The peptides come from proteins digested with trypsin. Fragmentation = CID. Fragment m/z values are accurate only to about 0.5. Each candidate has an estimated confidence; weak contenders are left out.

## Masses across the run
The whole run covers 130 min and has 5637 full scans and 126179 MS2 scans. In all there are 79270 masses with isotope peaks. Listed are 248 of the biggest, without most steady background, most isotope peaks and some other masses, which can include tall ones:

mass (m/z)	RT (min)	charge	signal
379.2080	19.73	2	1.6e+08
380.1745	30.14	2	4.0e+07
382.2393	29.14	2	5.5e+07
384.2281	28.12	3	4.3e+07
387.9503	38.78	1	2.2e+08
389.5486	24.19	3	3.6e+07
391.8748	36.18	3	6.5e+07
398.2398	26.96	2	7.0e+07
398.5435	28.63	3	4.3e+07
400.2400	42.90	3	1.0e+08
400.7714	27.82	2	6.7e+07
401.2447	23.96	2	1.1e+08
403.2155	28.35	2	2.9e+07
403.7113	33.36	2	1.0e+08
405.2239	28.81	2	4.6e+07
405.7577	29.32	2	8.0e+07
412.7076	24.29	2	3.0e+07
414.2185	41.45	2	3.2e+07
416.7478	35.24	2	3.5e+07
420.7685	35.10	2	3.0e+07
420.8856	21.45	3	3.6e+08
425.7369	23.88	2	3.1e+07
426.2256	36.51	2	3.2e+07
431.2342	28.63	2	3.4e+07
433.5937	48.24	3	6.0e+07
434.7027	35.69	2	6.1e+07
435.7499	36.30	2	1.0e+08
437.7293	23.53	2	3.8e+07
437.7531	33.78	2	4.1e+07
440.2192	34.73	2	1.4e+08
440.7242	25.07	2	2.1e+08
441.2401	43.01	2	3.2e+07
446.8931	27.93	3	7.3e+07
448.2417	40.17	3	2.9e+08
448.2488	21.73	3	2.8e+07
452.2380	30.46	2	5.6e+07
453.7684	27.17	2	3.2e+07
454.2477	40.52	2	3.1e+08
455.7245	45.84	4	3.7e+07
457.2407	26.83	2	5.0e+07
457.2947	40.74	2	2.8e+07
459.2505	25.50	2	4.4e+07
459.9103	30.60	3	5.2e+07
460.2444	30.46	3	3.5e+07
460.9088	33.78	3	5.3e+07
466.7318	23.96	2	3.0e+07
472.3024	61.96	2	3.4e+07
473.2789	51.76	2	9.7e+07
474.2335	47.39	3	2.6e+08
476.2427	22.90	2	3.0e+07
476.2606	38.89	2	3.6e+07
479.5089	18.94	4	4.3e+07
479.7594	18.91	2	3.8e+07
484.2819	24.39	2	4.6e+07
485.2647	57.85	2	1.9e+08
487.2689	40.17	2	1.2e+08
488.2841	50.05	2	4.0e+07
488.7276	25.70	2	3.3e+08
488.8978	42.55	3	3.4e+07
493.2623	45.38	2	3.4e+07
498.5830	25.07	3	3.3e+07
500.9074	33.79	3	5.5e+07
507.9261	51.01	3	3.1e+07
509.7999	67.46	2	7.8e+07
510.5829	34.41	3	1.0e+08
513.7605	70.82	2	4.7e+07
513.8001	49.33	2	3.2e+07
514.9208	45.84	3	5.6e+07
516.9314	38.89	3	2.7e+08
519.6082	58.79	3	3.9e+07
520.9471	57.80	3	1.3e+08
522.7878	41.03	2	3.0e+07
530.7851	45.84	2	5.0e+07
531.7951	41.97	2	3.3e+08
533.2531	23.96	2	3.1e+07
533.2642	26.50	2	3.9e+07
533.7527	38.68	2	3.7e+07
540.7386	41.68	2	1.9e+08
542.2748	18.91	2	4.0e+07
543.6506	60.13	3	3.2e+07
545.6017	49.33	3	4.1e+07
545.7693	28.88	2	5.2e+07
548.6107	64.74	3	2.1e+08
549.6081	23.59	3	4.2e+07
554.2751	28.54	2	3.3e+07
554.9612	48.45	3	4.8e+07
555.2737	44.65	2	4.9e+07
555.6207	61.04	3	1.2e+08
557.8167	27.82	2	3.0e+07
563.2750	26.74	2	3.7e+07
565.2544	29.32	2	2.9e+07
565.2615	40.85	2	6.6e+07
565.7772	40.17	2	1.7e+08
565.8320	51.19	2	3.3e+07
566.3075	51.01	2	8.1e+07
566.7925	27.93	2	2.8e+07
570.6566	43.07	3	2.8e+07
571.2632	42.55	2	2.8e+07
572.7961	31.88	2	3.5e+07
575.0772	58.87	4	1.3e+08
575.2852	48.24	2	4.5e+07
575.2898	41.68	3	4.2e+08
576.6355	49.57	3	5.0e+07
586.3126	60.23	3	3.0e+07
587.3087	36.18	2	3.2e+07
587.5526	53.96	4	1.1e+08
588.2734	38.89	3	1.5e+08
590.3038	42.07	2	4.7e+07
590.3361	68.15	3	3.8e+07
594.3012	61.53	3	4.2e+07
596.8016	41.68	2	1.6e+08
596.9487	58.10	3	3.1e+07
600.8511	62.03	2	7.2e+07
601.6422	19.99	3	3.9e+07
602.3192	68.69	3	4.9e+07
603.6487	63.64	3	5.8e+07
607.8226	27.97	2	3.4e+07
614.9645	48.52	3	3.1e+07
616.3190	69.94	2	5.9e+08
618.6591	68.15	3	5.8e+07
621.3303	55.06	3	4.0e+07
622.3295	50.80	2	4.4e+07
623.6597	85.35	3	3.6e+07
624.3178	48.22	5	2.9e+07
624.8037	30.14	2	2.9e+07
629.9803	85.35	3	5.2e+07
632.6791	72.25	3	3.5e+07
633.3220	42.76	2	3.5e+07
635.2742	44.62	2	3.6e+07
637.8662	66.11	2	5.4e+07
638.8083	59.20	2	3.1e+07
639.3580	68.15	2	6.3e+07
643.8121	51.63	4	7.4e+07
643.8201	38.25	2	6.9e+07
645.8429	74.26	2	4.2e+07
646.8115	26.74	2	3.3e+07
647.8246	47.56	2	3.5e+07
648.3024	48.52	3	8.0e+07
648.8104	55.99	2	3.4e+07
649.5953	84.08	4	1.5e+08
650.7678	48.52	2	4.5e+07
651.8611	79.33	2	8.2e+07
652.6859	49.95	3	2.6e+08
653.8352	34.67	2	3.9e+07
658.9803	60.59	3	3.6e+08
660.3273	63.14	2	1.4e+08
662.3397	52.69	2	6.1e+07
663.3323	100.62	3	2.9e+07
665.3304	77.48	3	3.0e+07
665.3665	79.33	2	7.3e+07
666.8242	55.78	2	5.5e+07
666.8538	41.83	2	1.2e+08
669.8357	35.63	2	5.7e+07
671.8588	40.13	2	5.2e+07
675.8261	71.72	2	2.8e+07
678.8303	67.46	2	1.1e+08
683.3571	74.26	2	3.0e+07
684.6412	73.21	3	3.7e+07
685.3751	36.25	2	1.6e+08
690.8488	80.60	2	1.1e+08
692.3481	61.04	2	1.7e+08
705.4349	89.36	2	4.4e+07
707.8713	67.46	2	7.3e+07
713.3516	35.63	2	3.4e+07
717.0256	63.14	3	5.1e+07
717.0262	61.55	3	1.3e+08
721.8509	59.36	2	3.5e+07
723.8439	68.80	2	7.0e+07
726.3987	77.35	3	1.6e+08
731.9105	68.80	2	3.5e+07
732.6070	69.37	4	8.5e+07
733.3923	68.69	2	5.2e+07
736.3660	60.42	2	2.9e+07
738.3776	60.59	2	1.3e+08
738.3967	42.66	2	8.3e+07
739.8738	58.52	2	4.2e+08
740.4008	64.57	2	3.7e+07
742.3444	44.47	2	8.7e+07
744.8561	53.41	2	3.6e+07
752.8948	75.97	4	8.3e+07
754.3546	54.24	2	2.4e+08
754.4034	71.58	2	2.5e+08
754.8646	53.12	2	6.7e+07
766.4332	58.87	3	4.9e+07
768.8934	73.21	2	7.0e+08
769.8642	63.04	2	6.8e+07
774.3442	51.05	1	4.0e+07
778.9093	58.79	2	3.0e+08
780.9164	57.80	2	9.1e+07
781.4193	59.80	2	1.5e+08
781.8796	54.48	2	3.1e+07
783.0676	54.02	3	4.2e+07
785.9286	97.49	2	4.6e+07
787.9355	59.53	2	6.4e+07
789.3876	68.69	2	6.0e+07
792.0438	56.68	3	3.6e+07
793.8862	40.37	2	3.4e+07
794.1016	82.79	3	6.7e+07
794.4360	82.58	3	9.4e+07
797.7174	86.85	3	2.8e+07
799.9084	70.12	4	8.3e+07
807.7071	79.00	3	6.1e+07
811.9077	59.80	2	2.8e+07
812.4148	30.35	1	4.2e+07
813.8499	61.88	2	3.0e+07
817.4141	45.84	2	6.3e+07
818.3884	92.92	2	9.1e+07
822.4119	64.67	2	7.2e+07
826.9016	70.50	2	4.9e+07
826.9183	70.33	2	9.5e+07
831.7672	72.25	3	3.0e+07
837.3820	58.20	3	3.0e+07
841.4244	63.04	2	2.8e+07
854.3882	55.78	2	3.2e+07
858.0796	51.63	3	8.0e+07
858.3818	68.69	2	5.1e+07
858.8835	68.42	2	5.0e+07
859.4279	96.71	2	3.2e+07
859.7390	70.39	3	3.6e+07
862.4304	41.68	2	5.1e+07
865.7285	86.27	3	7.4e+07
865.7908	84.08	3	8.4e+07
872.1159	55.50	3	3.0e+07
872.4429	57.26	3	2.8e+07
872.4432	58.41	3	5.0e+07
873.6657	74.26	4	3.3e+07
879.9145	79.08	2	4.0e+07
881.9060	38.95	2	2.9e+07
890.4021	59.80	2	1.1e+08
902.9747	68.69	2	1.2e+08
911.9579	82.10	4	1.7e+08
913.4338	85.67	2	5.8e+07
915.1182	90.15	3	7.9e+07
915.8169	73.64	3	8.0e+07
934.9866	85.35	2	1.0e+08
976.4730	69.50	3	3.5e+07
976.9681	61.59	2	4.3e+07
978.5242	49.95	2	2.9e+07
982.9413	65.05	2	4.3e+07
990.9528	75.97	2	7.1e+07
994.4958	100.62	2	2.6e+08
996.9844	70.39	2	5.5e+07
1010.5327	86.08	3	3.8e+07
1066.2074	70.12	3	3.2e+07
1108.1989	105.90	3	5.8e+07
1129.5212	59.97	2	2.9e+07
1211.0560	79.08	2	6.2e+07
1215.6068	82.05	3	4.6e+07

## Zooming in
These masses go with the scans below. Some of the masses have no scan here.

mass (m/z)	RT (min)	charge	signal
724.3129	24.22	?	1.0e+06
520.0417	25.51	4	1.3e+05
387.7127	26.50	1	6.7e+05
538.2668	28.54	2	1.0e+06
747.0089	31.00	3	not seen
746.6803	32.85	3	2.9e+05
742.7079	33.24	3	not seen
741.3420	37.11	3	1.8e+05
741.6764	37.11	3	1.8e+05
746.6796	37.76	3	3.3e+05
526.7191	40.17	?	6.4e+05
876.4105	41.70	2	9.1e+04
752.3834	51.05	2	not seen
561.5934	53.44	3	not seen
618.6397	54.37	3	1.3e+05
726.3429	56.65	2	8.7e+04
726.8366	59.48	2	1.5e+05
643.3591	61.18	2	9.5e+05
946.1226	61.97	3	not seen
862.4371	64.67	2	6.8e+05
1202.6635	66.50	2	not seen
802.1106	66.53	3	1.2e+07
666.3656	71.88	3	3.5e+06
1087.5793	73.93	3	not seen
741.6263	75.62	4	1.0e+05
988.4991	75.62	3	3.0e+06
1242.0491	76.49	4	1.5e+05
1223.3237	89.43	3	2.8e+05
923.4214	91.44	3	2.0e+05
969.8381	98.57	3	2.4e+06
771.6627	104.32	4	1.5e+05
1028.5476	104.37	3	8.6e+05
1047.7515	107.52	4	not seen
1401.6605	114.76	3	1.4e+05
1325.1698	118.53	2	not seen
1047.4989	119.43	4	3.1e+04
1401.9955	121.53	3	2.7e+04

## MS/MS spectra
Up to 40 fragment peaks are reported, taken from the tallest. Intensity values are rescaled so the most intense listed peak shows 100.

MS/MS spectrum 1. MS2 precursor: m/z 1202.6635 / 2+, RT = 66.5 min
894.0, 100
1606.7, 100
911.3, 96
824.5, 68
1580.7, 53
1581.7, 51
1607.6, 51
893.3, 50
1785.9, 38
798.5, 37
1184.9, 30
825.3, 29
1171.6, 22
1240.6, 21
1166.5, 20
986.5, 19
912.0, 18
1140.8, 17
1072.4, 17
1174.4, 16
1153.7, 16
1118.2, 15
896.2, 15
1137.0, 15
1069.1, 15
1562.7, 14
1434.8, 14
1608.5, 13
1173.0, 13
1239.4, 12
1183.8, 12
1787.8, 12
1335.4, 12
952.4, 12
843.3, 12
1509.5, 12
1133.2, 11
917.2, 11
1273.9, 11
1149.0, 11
First choice: ARDIVPGDIVEVAVGDKVPADIR
Probability: 45%
Other possibilities: ARDIVPGDIVEVAVGDKVPADLR - 45%
These differ only by I and L, which have the same mass.
Explained peaks for the leading candidate: 798.5 is y_7; 824.5 is b_8; 825.3 is b_8+i; 1140.8 is y_11; 1434.8 is b_14; 1580.7 is y_15; 1581.7 is y_15+i; 1606.7 is b_16; 1607.6 is b_16+i

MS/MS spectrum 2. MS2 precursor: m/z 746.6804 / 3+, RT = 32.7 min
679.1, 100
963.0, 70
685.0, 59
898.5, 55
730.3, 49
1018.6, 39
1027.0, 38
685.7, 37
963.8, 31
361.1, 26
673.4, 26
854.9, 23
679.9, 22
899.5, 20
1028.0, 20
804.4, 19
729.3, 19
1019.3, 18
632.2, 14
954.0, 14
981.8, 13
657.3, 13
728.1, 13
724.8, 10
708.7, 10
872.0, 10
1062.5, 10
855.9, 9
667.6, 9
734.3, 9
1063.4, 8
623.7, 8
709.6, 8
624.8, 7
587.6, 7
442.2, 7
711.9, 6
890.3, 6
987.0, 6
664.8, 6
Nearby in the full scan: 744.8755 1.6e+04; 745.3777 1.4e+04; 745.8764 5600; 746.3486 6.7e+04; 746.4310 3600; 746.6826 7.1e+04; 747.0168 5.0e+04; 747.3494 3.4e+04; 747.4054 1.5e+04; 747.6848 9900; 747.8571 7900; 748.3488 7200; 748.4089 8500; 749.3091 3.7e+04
First choice: LAQESTM(ox)DVENDKQQLDEK picked at isotope +1
Probability: 90%
Explained peaks: 442.2 is b_4; 623.7 is y_10(2+); 632.2 is y_5; 673.4 is y_11(2+); 685.0 is y_17(3+); 708.7 is y_18(3+); 804.4 is y_13(2+); 854.9 is y_14(2+); 898.5 is y_15(2+); 954.0 is y_16-H2O(2+); 963.0 is y_16(2+); 981.8 is b_17(2+); 1027.0 is y_17(2+); 1062.5 is y_18(2+)

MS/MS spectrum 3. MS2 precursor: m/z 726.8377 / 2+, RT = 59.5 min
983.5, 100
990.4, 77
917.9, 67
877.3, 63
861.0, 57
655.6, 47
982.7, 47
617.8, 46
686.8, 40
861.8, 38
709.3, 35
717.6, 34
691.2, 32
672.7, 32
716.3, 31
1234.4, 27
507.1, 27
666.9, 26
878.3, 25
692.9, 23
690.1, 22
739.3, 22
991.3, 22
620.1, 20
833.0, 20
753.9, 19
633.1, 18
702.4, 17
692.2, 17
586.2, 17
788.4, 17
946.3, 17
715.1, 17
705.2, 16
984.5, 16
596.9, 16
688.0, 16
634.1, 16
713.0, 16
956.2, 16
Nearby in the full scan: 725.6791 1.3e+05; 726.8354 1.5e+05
First choice: AFN(deam)ELGEALAEC(cam)K
Probability: 95%
Explained peaks: 507.1 is y_4; 617.8 is y_11(2+); 620.1 is y_5; 633.1 is b_6; 691.2 is y_6; 692.2 is y_6+i; 717.6 is p-H2O(2+); 877.3 is y_8; 878.3 is y_8+i; 946.3 is b_9; 990.4 is y_9; 991.3 is y_9+i; 1234.4 is y_11

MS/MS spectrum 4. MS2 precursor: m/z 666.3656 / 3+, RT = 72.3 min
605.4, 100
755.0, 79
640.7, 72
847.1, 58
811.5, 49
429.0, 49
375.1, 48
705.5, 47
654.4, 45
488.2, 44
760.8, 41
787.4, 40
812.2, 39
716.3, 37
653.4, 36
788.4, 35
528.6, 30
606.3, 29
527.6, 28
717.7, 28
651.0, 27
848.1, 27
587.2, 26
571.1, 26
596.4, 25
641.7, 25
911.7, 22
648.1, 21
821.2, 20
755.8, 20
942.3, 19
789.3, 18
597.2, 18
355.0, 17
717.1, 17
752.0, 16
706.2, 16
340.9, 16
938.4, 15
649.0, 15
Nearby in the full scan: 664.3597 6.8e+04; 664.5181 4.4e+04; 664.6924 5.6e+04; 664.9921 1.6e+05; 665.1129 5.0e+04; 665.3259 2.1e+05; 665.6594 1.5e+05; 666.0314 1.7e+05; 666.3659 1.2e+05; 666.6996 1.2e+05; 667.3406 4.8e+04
First choice: RWLVLC(cam)NPGLAEVIAER picked at isotope +1
Probability: 90%
Explained peaks: 375.1 is y_3; 488.2 is y_4; 527.6 is y_10(2+); 587.2 is y_5; 596.4 is b_10-H2O(2+); 605.4 is b_10(2+); 640.7 is b_11(2+); 705.5 is b_12(2+); 716.3 is y_6; 755.0 is b_13(2+); 787.4 is y_7; 811.5 is b_14(2+); 847.1 is b_15(2+); 911.7 is b_16(2+) or y_16-H2O(2+); 942.3 is b_7

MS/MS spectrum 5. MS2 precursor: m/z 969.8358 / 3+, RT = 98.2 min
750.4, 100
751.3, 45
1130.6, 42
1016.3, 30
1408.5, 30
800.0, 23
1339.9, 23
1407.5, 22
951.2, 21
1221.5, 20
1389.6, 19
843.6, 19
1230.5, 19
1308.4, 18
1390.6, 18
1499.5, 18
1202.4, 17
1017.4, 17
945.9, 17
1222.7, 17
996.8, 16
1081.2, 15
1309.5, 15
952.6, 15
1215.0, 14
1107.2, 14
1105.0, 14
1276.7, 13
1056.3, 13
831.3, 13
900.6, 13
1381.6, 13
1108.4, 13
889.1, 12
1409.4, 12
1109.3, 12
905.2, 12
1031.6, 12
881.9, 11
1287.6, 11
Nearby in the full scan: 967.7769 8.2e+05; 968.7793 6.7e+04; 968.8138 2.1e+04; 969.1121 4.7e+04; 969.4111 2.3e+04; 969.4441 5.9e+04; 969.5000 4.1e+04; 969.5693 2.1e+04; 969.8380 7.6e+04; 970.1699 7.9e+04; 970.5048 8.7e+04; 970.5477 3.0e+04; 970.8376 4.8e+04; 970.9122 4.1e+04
First choice: GLYGINEDVFLSVPC(cam)ILGQNGISDVVK picked at isotope +1
Probability: 35%
Other possibilities: GLYGINEDVFLSVPC(cam)ILGQN(deam)GISDVVK - 30%; GLYGINEDVFLSVPC(cam)ILGQ(deam)NGISDVVK - 20%
Explained peaks for the leading candidate: 750.4 is y_14(2+); 800.0 is y_15(2+); 831.3 is y_8; 843.6 is y_16(2+); 945.9 is b_17(2+); 1016.3 is y_10; 1017.4 is y_10+i; 1202.4 is y_22(2+); 1215.0 is b_23-H2O(2+); 1221.5 is b_11; 1287.6 is y_24(2+); 1308.4 is b_12; 1309.5 is b_12+i; 1389.6 is b_13-H2O; 1390.6 is b_13-H2O+i; 1407.5 is b_13; 1499.5 is y_14

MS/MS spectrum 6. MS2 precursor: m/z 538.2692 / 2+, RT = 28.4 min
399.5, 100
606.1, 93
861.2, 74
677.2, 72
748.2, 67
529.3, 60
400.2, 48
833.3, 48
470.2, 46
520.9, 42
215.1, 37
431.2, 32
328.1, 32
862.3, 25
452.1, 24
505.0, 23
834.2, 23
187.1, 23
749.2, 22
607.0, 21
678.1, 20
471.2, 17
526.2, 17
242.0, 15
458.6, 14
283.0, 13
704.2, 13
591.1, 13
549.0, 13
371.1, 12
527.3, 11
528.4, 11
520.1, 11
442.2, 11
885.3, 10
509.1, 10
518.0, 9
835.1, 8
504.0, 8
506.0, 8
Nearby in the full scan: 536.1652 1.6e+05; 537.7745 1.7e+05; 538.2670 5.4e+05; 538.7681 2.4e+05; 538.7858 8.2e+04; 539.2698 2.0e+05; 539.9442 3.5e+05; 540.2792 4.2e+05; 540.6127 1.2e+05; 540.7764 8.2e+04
First choice: TLLAAGDKDGD
Probability: 99%
Explained peaks: 187.1 is a_2; 215.1 is b_2; 328.1 is b_3; 371.1 is a_4; 431.2 is y_9(2+); 442.2 is a_5; 452.1 is b_5-H2O; 470.2 is b_5; 471.2 is b_5+i; 509.1 is b_6-H2O; 529.3 is p-H2O(2+); 549.0 is y_5; 606.1 is y_6; 607.0 is y_6+i; 677.2 is y_7; 678.1 is y_7+i; 748.2 is y_8; 749.2 is y_8+i; 861.2 is y_9; 862.3 is y_9+i; 885.3 is b_9

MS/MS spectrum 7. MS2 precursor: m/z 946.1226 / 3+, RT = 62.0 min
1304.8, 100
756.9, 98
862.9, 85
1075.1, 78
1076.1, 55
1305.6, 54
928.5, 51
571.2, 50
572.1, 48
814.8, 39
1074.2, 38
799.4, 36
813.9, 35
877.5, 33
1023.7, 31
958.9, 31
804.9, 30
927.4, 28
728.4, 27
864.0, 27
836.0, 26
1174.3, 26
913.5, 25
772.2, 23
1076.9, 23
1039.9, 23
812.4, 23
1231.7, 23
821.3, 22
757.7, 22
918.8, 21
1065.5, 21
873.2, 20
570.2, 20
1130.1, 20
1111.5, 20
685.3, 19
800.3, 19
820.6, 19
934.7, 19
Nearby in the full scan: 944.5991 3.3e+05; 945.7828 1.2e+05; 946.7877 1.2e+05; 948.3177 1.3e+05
First choice: QVFNSLTEYIQGPC(cam)TGNQQSLAHSR picked at isotope +1
Probability: 90%
Explained peaks: 728.4 is y_13(2+); 756.9 is y_14(2+); 821.3 is y_22(3+) or y_15(2+); 877.5 is y_16(2+); 958.9 is y_17(2+); 1023.7 is y_18(2+); 1074.2 is y_19(2+); 1174.3 is y_21(2+); 1304.8 is y_23(2+)

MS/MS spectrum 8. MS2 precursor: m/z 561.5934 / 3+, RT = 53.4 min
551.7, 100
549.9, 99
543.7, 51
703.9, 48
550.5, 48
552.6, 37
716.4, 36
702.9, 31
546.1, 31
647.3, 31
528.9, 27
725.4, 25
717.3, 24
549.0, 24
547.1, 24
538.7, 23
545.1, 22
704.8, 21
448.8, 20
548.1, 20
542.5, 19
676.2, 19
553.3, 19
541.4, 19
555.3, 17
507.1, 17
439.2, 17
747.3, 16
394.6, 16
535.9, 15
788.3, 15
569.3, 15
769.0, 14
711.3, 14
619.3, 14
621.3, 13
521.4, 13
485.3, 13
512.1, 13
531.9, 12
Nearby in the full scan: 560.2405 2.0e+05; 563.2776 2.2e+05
First choice: MEIDDLASNMETVSK
Probability: 30%
Explained peaks: 394.6 is b_7(2+); 551.7 is b_10-H2O(2+); 716.4 is b_13-H2O(2+); 725.4 is b_13(2+); 769.0 is b_14(2+); 788.3 is b_7

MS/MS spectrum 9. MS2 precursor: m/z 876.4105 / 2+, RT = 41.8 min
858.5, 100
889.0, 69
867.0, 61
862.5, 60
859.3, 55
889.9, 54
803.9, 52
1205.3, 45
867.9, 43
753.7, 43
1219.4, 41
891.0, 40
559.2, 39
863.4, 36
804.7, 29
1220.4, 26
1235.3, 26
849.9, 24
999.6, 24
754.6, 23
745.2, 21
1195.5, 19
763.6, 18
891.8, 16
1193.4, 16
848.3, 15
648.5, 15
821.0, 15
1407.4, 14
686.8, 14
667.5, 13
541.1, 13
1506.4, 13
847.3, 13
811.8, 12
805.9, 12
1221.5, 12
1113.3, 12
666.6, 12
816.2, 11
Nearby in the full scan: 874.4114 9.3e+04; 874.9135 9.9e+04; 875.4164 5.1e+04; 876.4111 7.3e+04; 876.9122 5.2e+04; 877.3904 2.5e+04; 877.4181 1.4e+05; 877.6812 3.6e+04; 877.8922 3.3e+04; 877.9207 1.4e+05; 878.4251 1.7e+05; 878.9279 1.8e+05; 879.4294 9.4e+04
First choice: no reliable match

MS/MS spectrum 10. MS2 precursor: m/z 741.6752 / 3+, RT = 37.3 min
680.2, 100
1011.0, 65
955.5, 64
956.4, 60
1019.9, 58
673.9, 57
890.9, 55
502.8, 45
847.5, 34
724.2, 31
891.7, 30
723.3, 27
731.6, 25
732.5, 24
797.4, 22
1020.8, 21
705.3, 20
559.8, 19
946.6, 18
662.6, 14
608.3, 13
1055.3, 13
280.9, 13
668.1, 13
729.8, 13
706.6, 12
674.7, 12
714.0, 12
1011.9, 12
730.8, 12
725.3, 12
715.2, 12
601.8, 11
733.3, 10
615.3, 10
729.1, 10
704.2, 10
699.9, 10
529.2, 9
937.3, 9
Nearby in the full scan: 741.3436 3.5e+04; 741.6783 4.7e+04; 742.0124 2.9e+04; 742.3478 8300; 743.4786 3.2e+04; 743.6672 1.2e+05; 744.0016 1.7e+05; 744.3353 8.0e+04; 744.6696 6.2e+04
First choice: LAQ(deam)ESTMDTENDKQQLNEK
Probability: 40%
Other possibilities: LAQESTMDTENDKQQLN(deam)EK - 15%; LAQESTMDTENDKQQ(deam)LNEK - 15%; LAQESTMDTENDKQQLNEK picked at isotope +1 - 10%
Explained peaks for the leading candidate: 673.9 is y_11(2+); 704.2 is y_18(3+); 731.6 is y_12(2+); 847.5 is y_14(2+); 890.9 is y_15(2+); 946.6 is y_16-H2O(2+); 955.5 is y_16(2+); 1019.9 is y_17(2+); 1055.3 is y_18(2+)

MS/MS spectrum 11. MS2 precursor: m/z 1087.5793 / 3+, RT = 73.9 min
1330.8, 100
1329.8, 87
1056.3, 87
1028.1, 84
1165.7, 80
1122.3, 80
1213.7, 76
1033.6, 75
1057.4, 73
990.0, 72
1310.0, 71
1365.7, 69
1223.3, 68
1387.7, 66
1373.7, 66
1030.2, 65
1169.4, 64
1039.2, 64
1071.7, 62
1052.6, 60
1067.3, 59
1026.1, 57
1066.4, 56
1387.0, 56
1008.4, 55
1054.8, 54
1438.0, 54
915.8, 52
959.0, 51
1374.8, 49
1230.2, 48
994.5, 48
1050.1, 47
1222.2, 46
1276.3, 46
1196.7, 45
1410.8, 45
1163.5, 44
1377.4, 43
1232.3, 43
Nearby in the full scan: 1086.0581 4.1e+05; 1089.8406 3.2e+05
First choice: VSTVQQC(cam)QSPTNYLQGLN(deam)GKPIIAAPVFTK
Probability: 40%
Other possibilities: VSTVQQC(cam)QSPTN(deam)YLQGLNGKPIIAAPVFTK - 5%; VSTVQQC(cam)QSPTNYLQ(deam)GLNGKPIIAAPVFTK - 5%
Too few site-determining ions to place the modification firmly.
Explained peaks for the leading candidate: 1039.2 is b_19(2+); 1122.3 is y_21(2+); 1165.7 is y_22(2+); 1230.2 is y_23(2+); 1310.0 is y_24(2+); 1373.7 is y_25(2+); 1438.0 is y_26(2+)

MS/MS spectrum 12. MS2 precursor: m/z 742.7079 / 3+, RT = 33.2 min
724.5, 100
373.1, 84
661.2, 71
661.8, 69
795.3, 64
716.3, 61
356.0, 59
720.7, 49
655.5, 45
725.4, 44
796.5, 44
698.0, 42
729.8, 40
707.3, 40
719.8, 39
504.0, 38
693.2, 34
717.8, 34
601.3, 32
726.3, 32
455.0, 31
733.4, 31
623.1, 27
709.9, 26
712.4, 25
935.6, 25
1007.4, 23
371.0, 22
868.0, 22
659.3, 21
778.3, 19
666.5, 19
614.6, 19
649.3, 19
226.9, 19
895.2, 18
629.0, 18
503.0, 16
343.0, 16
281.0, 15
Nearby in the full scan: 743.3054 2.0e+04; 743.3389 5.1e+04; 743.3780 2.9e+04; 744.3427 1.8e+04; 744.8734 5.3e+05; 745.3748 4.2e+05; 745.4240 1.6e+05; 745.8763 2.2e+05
First choice: EDDRGVSQSSSALVPRPSPNK
Probability: 90%
Explained peaks: 226.9 is b_2-H2O; 623.1 is y_18(3+); 716.3 is b_14(2+); 778.3 is y_15(2+); 795.3 is y_7; 1007.4 is y_9

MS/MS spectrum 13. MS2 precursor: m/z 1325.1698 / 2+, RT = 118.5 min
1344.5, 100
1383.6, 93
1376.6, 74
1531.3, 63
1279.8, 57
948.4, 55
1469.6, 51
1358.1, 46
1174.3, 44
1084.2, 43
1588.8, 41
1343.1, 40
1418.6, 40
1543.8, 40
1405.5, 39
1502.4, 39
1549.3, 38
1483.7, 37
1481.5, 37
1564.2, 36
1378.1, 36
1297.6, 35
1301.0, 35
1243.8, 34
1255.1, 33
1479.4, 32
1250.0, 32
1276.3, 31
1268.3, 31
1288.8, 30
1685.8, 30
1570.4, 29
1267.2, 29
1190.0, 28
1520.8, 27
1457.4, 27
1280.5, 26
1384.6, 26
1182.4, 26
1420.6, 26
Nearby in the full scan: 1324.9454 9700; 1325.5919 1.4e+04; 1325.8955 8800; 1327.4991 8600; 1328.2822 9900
First choice: DNDFLGLSADELIAIISSDGLNVEK picked at isotope +1
Probability: 25%
Other possibilities: VHVLEQELAKAEGARC(cam)NAEAQLGR - 15%
More than one peptide fits the precursor and some of the fragments.
Explained peaks for the leading candidate: 948.4 is y_9; 1267.2 is y_24(2+)

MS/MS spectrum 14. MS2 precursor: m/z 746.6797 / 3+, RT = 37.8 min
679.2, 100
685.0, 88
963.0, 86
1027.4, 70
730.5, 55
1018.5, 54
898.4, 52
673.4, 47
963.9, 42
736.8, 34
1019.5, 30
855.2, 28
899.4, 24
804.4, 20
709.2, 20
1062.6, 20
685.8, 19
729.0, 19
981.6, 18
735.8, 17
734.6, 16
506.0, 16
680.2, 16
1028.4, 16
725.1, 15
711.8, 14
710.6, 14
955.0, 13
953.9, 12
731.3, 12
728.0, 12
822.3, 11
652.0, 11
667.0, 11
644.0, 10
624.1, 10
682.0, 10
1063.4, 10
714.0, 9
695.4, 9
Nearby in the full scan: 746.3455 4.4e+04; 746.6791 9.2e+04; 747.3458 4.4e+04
First choice: LAQESTM(ox)DTENDKQQLNEK
Probability: 99%
Explained peaks: 709.2 is y_18(3+); 804.4 is b_14(2+); 855.2 is y_14(2+); 1027.4 is y_17(2+)

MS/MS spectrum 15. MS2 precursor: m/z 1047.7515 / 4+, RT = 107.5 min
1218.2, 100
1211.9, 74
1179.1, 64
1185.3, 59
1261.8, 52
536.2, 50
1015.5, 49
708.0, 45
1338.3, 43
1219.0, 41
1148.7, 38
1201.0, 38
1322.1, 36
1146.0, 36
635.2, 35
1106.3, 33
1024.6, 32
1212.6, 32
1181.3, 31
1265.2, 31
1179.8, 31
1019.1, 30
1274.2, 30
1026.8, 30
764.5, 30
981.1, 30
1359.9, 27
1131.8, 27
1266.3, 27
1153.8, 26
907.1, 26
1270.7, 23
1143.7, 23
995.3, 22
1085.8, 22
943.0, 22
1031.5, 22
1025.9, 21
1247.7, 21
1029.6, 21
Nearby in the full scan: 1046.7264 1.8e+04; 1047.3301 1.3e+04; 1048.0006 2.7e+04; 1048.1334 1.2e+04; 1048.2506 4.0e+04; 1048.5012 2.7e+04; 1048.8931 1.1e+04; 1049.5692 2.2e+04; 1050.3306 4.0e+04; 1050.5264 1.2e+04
First choice: MLGQTPTKEELDAIIEEVDEDGSGTIDFEEFLVMMVR picked at isotope +1
Probability: 60%
Explained peaks: 536.2 is y_4; 635.2 is y_5; 708.0 is b_13(2+); 764.5 is b_14(2+); 1024.6 is y_8; 1153.8 is y_30(3+) or y_9; 1179.1 is b_21(2+); 1270.7 is b_24-H2O(2+); 1274.2 is y_22(2+)

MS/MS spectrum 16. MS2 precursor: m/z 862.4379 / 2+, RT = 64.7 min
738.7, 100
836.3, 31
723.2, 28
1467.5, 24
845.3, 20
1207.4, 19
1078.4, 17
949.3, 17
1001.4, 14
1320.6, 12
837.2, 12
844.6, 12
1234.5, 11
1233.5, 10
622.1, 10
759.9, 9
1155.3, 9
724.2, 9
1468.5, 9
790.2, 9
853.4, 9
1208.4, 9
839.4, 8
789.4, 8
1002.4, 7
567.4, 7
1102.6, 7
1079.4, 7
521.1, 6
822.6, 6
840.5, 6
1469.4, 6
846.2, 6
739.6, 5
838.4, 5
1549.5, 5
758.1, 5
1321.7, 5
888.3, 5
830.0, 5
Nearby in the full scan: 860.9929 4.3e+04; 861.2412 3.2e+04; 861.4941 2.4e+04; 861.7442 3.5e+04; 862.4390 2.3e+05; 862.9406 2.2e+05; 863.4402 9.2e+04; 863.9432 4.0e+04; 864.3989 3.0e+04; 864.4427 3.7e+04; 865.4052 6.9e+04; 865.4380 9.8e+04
First choice: KQFLEELLTTQCDR
Probability: 99%
Explained peaks: 521.1 is y_4; 622.1 is y_5; 723.2 is y_6; 724.2 is y_6+i; 789.4 is y_13-H2O(2+); 836.3 is y_7; 837.2 is y_7+i; 853.4 is p-H2O(2+); 888.3 is b_7; 949.3 is y_8; 1001.4 is b_8; 1002.4 is b_8+i; 1078.4 is y_9; 1079.4 is y_9+i; 1102.6 is b_9; 1207.4 is y_10; 1208.4 is y_10+i; 1320.6 is y_11; 1321.7 is y_11+i; 1467.5 is y_12; 1468.5 is y_12+i; 1549.5 is b_13

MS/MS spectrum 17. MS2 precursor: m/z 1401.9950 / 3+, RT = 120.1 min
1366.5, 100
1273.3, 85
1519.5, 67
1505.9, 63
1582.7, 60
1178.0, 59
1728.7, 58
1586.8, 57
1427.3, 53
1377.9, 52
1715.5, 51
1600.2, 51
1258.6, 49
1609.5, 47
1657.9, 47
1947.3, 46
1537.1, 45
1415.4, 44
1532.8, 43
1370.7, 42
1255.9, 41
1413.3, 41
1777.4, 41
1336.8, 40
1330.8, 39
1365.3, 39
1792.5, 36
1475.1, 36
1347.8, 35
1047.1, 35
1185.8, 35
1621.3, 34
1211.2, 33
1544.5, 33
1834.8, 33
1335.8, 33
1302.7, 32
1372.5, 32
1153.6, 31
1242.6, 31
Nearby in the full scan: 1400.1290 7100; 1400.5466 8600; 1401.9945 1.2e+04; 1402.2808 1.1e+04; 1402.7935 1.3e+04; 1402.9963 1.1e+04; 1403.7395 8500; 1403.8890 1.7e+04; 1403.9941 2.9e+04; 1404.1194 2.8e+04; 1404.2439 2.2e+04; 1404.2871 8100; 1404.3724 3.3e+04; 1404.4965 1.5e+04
First choice: M(ox)LGQTPTKEELDAIIEEVDEDGSGTIDFEEFLVMMVR picked at isotope +1
Probability: 40%
Other possibilities: M(ox)LGQ(deam)TPTKEELDAIIEEVDEDGSGTIDFEEFLVMMVR - 10%
Either deamidation, or the instrument picked a heavier isotope.
Explained peaks for the leading candidate: 1153.6 is y_9; 1330.8 is y_23(2+); 1415.4 is y_11; 1537.1 is y_27(2+); 1728.7 is b_31(2+); 1834.8 is b_33(2+)

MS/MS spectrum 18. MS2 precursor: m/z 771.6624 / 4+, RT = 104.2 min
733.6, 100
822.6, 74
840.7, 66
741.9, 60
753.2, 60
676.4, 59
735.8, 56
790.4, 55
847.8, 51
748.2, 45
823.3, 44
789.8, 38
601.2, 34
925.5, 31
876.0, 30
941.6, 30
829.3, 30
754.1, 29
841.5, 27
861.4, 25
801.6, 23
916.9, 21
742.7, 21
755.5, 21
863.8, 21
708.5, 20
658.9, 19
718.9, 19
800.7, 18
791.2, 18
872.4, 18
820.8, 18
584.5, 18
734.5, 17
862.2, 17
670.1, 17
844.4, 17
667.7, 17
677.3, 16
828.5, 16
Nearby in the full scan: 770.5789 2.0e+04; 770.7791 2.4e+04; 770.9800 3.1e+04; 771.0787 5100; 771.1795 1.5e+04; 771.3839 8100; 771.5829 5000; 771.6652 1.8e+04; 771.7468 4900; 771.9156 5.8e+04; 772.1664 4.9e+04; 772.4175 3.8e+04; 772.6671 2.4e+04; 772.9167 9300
First choice: MLENIFLPVFEATINPQAHPDLSVFLK
Probability: 90%
Explained peaks: 601.2 is b_5; 676.4 is y_18(3+) or y_12(2+); 733.6 is y_13(2+); 741.9 is y_20(3+); 748.2 is b_6; 753.2 is b_13(2+); 790.4 is y_14(2+); 840.7 is y_15(2+); 844.4 is b_7-NH3; 861.4 is b_7; 862.2 is b_7+i; 876.0 is y_16(2+)

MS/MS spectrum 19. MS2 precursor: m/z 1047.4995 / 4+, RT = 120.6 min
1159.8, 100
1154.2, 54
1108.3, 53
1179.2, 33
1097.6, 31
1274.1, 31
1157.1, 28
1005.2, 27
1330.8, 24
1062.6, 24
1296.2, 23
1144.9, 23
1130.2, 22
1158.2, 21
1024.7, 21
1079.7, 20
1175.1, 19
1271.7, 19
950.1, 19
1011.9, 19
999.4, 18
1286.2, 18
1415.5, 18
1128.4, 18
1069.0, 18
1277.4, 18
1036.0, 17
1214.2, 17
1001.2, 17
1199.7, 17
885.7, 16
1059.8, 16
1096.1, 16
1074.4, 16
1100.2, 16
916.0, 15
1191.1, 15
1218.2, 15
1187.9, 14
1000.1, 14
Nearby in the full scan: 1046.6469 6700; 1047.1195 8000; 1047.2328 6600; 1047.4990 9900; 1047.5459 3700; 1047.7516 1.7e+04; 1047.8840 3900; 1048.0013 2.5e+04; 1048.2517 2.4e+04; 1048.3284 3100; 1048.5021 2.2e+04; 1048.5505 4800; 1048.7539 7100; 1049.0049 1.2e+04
First choice: MLGQTPTKEELDAIIEEVDEDGSGTIDFEEFLVMMVR
Probability: 90%
Explained peaks: 885.7 is b_16(2+); 950.1 is b_17(2+); 999.4 is b_18(2+); 1024.7 is y_8; 1097.6 is b_10-H2O; 1144.9 is y_20(2+); 1179.2 is b_21(2+); 1274.1 is y_22(2+); 1296.2 is y_34(3+); 1330.8 is y_23(2+); 1415.5 is y_11

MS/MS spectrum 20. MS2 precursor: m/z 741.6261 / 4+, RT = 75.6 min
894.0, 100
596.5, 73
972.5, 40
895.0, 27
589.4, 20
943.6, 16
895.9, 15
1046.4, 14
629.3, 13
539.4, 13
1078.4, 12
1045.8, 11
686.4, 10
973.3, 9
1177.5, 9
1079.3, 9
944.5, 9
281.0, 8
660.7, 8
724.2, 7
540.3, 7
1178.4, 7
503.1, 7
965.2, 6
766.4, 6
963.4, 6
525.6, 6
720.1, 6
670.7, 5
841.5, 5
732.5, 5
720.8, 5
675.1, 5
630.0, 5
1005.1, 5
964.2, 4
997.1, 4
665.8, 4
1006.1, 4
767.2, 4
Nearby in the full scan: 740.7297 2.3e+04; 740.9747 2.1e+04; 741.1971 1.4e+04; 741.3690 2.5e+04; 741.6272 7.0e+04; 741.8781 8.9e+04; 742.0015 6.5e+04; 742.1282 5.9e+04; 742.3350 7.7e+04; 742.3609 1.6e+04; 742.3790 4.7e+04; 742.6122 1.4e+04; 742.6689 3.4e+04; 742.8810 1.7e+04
First choice: YASICQQNGIVPIVEPEILPDGDHDLK
Probability: 90%
Explained peaks: 589.4 is b_11(2+); 596.5 is y_16(3+); 629.3 is y_17(3+); 724.2 is y_20(3+); 894.0 is y_16(2+); 943.6 is y_17(2+); 965.2 is b_9; 1078.4 is b_10; 1079.3 is b_10+i; 1177.5 is b_11; 1178.4 is b_11+i

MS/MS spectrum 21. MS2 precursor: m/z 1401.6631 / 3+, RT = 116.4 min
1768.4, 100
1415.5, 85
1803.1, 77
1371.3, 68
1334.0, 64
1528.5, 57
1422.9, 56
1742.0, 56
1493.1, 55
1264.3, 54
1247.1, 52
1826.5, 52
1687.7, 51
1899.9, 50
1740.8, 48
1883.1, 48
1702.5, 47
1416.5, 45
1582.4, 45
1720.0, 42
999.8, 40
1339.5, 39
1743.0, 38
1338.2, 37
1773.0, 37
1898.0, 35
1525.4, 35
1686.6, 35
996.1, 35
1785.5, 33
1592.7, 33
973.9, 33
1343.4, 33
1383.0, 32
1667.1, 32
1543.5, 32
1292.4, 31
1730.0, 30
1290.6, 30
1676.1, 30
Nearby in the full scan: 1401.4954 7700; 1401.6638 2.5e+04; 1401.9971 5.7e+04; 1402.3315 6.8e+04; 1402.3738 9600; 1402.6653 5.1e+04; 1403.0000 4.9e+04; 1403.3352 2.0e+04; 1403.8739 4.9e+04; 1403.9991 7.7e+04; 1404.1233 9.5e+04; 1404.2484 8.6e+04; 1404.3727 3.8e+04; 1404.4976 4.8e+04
First choice: M(ox)LGQTPTKEELDAIIEEVDEDGSGTIDFEEFLVMMVR
Probability: 75%
Other possibilities: MLGQTPTKEELDAIIEEVDEDGSGTIDFEEFLVM(ox)MVR - 5%
Too few site-determining ions to place the modification firmly.
Explained peaks for the leading candidate: 1338.2 is b_25(2+); 1415.5 is y_11; 1416.5 is y_11+i; 1422.9 is y_25(2+); 1528.5 is y_12; 1686.6 is y_14; 1730.0 is y_30(2+); 1899.9 is b_34(2+)

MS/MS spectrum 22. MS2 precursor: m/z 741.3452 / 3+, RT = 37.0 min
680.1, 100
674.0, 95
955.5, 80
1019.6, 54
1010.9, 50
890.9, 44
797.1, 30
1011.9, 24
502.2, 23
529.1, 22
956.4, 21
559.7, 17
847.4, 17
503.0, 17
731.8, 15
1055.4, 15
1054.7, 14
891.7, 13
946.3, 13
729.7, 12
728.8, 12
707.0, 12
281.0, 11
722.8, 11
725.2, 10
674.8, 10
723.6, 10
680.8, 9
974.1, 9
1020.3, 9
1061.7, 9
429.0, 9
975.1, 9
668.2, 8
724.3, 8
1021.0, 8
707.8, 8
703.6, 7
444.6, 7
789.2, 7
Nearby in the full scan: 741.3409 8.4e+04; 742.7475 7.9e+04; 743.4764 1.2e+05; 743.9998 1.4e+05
Against scan 14, the neutral mass is about 16.00 Da lighter. Shifted by that mass, divided by the ion's charge: scan 14's y_14(2+) to 847.4, y_17(2+) to 1019.6, y_18(3+) to 703.6.
First choice: LAQESTMDTENDKQQLNEK
Probability: 99%
Explained peaks: 444.6 is y_7(2+); 529.1 is b_5; 668.2 is b_12(2+); 674.0 is y_11(2+); 680.1 is y_17(3+); 703.6 is y_18(3+); 731.8 is y_12(2+); 797.1 is y_13(2+); 847.4 is y_14(2+); 890.9 is y_15(2+); 955.5 is y_16(2+); 974.1 is b_17(2+); 1019.6 is y_17(2+); 1055.4 is y_18(2+)

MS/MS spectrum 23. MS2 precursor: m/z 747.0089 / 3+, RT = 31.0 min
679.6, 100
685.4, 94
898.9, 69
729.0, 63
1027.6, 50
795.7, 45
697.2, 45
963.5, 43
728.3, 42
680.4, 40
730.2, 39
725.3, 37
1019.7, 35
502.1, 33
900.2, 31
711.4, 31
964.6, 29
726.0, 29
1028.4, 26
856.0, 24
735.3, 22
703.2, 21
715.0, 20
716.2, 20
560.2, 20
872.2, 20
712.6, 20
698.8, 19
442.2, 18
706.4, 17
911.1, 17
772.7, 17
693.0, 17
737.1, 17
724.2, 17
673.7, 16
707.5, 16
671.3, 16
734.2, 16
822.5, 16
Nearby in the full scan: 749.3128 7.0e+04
First choice: LAQESTM(ox)DTENDKQQLNEK picked at isotope +1
Probability: 45%
Explained peaks: 442.2 is b_4; 502.1 is y_8(2+); 673.7 is y_11(2+); 685.4 is y_17(3+); 898.9 is y_15(2+); 963.5 is y_16(2+); 1027.6 is y_17(2+)

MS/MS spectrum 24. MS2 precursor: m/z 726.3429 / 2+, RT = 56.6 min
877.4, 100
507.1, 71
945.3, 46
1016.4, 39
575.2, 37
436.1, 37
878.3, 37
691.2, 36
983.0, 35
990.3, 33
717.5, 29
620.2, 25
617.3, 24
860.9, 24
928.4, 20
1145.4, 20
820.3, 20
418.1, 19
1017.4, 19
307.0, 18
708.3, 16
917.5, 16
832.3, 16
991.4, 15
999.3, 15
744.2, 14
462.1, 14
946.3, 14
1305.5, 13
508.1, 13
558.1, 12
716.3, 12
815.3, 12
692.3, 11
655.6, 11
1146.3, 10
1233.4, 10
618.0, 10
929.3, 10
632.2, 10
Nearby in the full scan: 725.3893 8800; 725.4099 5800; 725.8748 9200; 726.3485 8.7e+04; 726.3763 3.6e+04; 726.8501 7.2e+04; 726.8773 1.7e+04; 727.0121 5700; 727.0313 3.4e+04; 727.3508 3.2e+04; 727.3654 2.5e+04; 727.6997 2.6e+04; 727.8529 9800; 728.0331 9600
Relative to scan 3, this peptide measures about 0.99 Da lighter. Recurring here: that scan's y_4, y_5, y_6, y_8, y_9 and y_11(2+).
First choice: AFNELGEALAEC(cam)K
Probability: 99%
Explained peaks: 307.0 is y_2; 418.1 is y_3-H2O; 436.1 is y_3; 462.1 is b_4; 507.1 is y_4; 508.1 is y_4+i; 558.1 is b_5-NH3; 575.2 is b_5; 617.3 is y_11(2+); 620.2 is y_5; 632.2 is b_6; 691.2 is y_6; 692.3 is y_6+i; 717.5 is p-H2O(2+); 744.2 is b_7-NH3; 815.3 is b_8-NH3; 820.3 is y_7; 832.3 is b_8; 877.4 is y_8; 878.3 is y_8+i; 928.4 is b_9-NH3; 929.3 is b_9-NH3+i; 945.3 is b_9; 946.3 is b_9+i; 990.3 is y_9; 991.4 is y_9+i; 999.3 is b_10-NH3; 1016.4 is b_10; 1017.4 is b_10+i; 1145.4 is b_11; 1146.3 is b_11+i; 1233.4 is y_11; 1305.5 is b_12

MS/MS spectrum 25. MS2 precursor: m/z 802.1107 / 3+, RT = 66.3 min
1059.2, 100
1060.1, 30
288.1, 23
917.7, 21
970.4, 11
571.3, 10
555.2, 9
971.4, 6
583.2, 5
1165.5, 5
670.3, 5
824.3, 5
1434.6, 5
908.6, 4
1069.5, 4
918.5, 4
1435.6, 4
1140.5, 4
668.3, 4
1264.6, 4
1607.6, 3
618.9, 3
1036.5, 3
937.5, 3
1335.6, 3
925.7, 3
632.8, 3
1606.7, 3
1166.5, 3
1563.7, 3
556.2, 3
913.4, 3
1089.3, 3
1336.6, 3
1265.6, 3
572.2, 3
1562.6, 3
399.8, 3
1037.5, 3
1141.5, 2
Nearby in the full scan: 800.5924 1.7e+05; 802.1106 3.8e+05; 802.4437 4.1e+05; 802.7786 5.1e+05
First choice: ARDIVPGDIVEVAVGDKVPADIR
Probability: 50%
Other possibilities: ARDIVPGDIVEVAVGDKVPADLR - 50%
These differ only by I and L, which have the same mass.
Explained peaks for the leading candidate: 288.1 is y_2; 399.8 is y_7(2+); 555.2 is b_5; 556.2 is b_5+i; 571.3 is y_5; 572.2 is y_5+i; 583.2 is b_11(2+); 632.8 is b_12(2+); 668.3 is b_13(2+); 670.3 is y_6; 824.3 is b_8; 913.4 is y_8; 917.7 is b_18(2+); 925.7 is y_18(2+); 937.5 is b_9; 970.4 is y_9; 971.4 is y_9+i; 1036.5 is b_10; 1037.5 is b_10+i; 1059.2 is b_21(2+); 1069.5 is y_10; 1089.3 is y_21(2+); 1140.5 is y_11; 1141.5 is y_11+i; 1165.5 is b_11; 1166.5 is b_11+i; 1264.6 is b_12; 1265.6 is b_12+i; 1335.6 is b_13; 1336.6 is b_13+i; 1434.6 is b_14; 1435.6 is b_14+i; 1606.7 is b_16; 1607.6 is b_16+i

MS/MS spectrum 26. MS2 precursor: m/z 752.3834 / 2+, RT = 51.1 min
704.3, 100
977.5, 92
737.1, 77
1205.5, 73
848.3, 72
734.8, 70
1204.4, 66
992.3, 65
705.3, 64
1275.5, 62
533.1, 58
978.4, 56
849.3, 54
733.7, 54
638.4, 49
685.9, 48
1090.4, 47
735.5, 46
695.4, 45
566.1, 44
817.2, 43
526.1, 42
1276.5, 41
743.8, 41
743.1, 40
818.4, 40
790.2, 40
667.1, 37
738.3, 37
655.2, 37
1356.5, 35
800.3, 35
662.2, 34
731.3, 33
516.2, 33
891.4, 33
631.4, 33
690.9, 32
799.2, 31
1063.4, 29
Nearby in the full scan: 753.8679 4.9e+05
First choice: NLANLEVSEGDTIK picked at isotope +1
Probability: 70%
Other possibilities: NLAN(deam)LEVSEGDTIK - 15%
Either deamidation, or the instrument picked a heavier isotope.
Explained peaks for the leading candidate: 526.1 is b_5; 533.1 is y_5; 638.4 is y_12(2+); 655.2 is b_6; 662.2 is y_6; 743.1 is p-H2O(2+); 848.3 is y_8; 977.5 is y_9; 978.4 is y_9+i; 1090.4 is y_10; 1204.4 is y_11; 1275.5 is y_12; 1276.5 is y_12+i; 1356.5 is b_13

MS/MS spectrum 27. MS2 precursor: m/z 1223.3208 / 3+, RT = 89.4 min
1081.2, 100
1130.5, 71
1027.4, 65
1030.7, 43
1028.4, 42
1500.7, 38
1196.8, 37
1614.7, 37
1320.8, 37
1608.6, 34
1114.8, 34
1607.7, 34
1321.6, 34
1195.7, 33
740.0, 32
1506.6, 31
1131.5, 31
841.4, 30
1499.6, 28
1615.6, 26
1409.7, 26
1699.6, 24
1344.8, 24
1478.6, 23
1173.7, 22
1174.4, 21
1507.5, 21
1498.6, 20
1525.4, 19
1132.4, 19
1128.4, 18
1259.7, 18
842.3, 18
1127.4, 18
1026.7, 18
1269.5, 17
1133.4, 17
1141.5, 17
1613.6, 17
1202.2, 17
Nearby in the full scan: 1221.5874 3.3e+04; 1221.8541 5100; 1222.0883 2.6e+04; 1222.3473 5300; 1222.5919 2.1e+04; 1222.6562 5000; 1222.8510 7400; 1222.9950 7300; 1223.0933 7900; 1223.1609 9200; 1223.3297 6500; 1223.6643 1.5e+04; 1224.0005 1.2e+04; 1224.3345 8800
First choice: LQVFLNTYGIQTQTPQQVEPIQIWPQQELVK picked at isotope +1
Probability: 80%
Other possibilities: LQVFLN(deam)TYGIQTQTPQQVEPIQIWPQQELVK - 5%
Explained peaks for the leading candidate: 740.0 is y_12(2+); 841.4 is y_7; 842.3 is y_7+i; 1027.4 is y_8; 1028.4 is y_8+i; 1030.7 is y_17(2+) or b_18(2+); 1081.2 is y_18(2+); 1195.7 is y_20(2+); 1259.7 is y_21(2+); 1320.8 is b_23(2+); 1344.8 is y_23(2+); 1478.6 is y_12 or a_13; 1506.6 is b_13; 1507.5 is b_13+i; 1607.7 is y_13 or b_14

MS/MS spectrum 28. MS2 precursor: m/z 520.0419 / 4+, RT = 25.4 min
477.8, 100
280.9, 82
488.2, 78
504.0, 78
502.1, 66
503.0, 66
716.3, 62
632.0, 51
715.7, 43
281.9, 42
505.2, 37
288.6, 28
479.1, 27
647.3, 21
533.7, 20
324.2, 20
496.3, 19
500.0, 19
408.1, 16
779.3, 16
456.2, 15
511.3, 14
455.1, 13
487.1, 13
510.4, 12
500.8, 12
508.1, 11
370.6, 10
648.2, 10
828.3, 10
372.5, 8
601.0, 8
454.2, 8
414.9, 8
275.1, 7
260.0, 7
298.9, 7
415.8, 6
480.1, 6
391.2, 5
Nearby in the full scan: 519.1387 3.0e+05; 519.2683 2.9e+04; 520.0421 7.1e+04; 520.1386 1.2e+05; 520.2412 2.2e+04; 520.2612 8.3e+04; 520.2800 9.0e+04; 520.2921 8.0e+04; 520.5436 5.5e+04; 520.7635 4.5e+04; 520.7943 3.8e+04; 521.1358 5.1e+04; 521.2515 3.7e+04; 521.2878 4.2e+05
First choice: PAAAPAPAPAPAPAPAKPKEEK
Probability: 80%
Explained peaks: 408.1 is b_5; 477.8 is y_14(3+); 479.1 is b_6; 480.1 is b_6+i; 533.7 is y_16(3+); 632.0 is y_12(2+); 647.3 is b_8; 648.2 is b_8+i; 715.7 is y_14(2+)

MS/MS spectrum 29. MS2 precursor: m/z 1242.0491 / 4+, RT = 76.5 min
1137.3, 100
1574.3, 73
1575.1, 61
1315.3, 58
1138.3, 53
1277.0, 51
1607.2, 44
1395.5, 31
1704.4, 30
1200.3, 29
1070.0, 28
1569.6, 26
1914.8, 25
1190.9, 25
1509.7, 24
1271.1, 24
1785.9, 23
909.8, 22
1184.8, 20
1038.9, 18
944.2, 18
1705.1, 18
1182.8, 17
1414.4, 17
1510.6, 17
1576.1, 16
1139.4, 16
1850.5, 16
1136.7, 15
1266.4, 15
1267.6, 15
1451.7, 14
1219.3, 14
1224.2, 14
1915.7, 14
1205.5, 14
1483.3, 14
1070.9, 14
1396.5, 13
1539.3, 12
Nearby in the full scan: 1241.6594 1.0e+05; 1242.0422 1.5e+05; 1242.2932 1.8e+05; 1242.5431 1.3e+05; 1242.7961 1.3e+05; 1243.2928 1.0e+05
First choice: KVHIEPWEEPYEELETEPYTEPYEEPYYEEPDEDYEEIK
Probability: 90%
Explained peaks: 909.8 is y_14(2+) or b_22(3+); 1038.9 is y_16(2+); 1070.0 is b_17(2+); 1136.7 is b_27(3+); 1137.3 is y_9; 1138.3 is y_9+i; 1200.3 is b_19(2+); 1266.4 is y_10; 1277.0 is b_30(3+); 1315.3 is b_21(2+); 1395.5 is y_11; 1396.5 is y_11+i; 1414.4 is y_22(2+); 1509.7 is b_24(2+) or a_12; 1569.6 is b_37(3+); 1574.3 is b_25(2+); 1607.2 is b_38(3+); 1704.4 is b_27(2+); 1785.9 is b_28(2+); 1850.5 is b_29(2+); 1914.8 is b_30(2+)

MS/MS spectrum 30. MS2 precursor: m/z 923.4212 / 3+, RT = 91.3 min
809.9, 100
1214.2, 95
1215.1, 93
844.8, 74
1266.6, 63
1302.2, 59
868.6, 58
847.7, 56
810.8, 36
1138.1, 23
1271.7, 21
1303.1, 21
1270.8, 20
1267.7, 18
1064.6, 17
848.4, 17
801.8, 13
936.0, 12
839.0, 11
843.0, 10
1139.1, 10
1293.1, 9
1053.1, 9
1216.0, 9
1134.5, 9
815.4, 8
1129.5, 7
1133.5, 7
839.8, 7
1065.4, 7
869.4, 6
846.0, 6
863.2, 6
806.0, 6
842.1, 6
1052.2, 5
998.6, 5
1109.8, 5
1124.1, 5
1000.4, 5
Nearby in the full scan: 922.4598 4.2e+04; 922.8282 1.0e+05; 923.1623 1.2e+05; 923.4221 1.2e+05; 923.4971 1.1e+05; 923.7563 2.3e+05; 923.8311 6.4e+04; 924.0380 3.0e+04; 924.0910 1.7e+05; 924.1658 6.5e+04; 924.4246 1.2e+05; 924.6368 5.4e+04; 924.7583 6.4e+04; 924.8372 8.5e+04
First choice: AGAEGSSNVFSMFDQTQIQEFKEAF
Probability: 60%
Explained peaks: 815.4 is b_16(2+); 936.0 is b_18(2+); 998.6 is y_16(2+); 1064.6 is b_20(2+); 1138.1 is b_21(2+); 1266.6 is b_23(2+); 1293.1 is b_24-H2O(2+); 1302.2 is b_24(2+)

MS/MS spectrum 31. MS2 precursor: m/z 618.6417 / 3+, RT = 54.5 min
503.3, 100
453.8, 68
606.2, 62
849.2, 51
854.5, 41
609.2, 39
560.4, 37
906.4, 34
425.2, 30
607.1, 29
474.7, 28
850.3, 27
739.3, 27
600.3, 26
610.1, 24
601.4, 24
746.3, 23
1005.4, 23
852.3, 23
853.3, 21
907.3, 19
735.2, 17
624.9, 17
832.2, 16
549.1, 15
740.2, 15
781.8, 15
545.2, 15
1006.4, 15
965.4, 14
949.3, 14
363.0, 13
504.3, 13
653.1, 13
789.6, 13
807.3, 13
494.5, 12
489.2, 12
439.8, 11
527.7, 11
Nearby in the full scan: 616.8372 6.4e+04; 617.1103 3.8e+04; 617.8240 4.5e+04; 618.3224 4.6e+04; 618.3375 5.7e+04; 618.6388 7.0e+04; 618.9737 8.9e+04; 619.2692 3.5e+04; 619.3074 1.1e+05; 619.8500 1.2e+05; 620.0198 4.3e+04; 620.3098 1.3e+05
First choice: RQFIFDVVNEGGESEK
Probability: 99%
Explained peaks: 363.0 is y_3; 425.2 is y_8(2+); 453.8 is b_7(2+); 474.7 is y_9(2+); 503.3 is b_8(2+); 545.2 is b_4; 549.1 is y_5; 560.4 is b_9(2+); 606.2 is y_6; 607.1 is y_6+i; 624.9 is b_10(2+); 653.1 is b_11(2+); 735.2 is y_7; 746.3 is b_13(2+); 807.3 is b_6; 832.2 is y_8-NH3; 849.2 is y_8; 850.3 is y_8+i; 854.5 is b_15(2+); 906.4 is b_7; 907.3 is b_7+i; 1005.4 is b_8; 1006.4 is b_8+i

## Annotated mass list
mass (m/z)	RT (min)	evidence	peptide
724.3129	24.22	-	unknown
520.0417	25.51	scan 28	PAAAPAPAPAPAPAPAKPKEEK (uncertain)
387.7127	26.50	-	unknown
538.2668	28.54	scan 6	TLLAAGDKDGD
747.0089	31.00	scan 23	LAQESTM(ox)DTENDKQQLNEK picked at isotope +1 (only a guess)
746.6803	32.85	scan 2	LAQESTM(ox)DVENDKQQLDEK picked at isotope +1
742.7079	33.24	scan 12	EDDRGVSQSSSALVPRPSPNK
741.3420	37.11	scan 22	LAQESTMDTENDKQQLNEK
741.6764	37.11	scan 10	LAQ(deam)ESTMDTENDKQQLNEK (only a guess)
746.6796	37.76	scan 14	LAQESTM(ox)DTENDKQQLNEK
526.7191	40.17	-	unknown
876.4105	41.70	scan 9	unknown
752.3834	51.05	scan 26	NLANLEVSEGDTIK picked at isotope +1 (uncertain)
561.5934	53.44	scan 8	MEIDDLASNMETVSK (only a guess)
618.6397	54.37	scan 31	RQFIFDVVNEGGESEK
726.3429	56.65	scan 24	AFNELGEALAEC(cam)K
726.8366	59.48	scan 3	AFN(deam)ELGEALAEC(cam)K
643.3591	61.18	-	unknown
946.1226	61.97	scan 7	QVFNSLTEYIQGPC(cam)TGNQQSLAHSR picked at isotope +1
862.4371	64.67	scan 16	KQFLEELLTTQCDR
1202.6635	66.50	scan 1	ARDIVPGDIVEVAVGDKVPADIR (I or L uncertain)
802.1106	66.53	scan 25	ARDIVPGDIVEVAVGDKVPADIR (I or L uncertain)
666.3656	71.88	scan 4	RWLVLC(cam)NPGLAEVIAER picked at isotope +1
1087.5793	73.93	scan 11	VSTVQQC(cam)QSPTNYLQGLN(deam)GKPIIAAPVFTK (only a guess)
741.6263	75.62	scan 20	YASICQQNGIVPIVEPEILPDGDHDLK
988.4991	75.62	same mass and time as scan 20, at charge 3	YASICQQNGIVPIVEPEILPDGDHDLK
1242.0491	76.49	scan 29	KVHIEPWEEPYEELETEPYTEPYEEPYYEEPDEDYEEIK
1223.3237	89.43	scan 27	LQVFLNTYGIQTQTPQQVEPIQIWPQQELVK picked at isotope +1 (modification uncertain)
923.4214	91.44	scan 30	AGAEGSSNVFSMFDQTQIQEFKEAF (uncertain)
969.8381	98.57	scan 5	GLYGINEDVFLSVPC(cam)ILGQNGISDVVK picked at isotope +1 (modification uncertain)
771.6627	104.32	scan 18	MLENIFLPVFEATINPQAHPDLSVFLK
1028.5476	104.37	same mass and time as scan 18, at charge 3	MLENIFLPVFEATINPQAHPDLSVFLK
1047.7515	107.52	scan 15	MLGQTPTKEELDAIIEEVDEDGSGTIDFEEFLVMMVR picked at isotope +1 (uncertain)
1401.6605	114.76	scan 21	M(ox)LGQTPTKEELDAIIEEVDEDGSGTIDFEEFLVMMVR (site uncertain)
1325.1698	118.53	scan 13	DNDFLGLSADELIAIISSDGLNVEK picked at isotope +1 (only a guess)
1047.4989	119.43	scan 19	MLGQTPTKEELDAIIEEVDEDGSGTIDFEEFLVMMVR
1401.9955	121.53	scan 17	M(ox)LGQTPTKEELDAIIEEVDEDGSGTIDFEEFLVMMVR picked at isotope +1 (only a guess)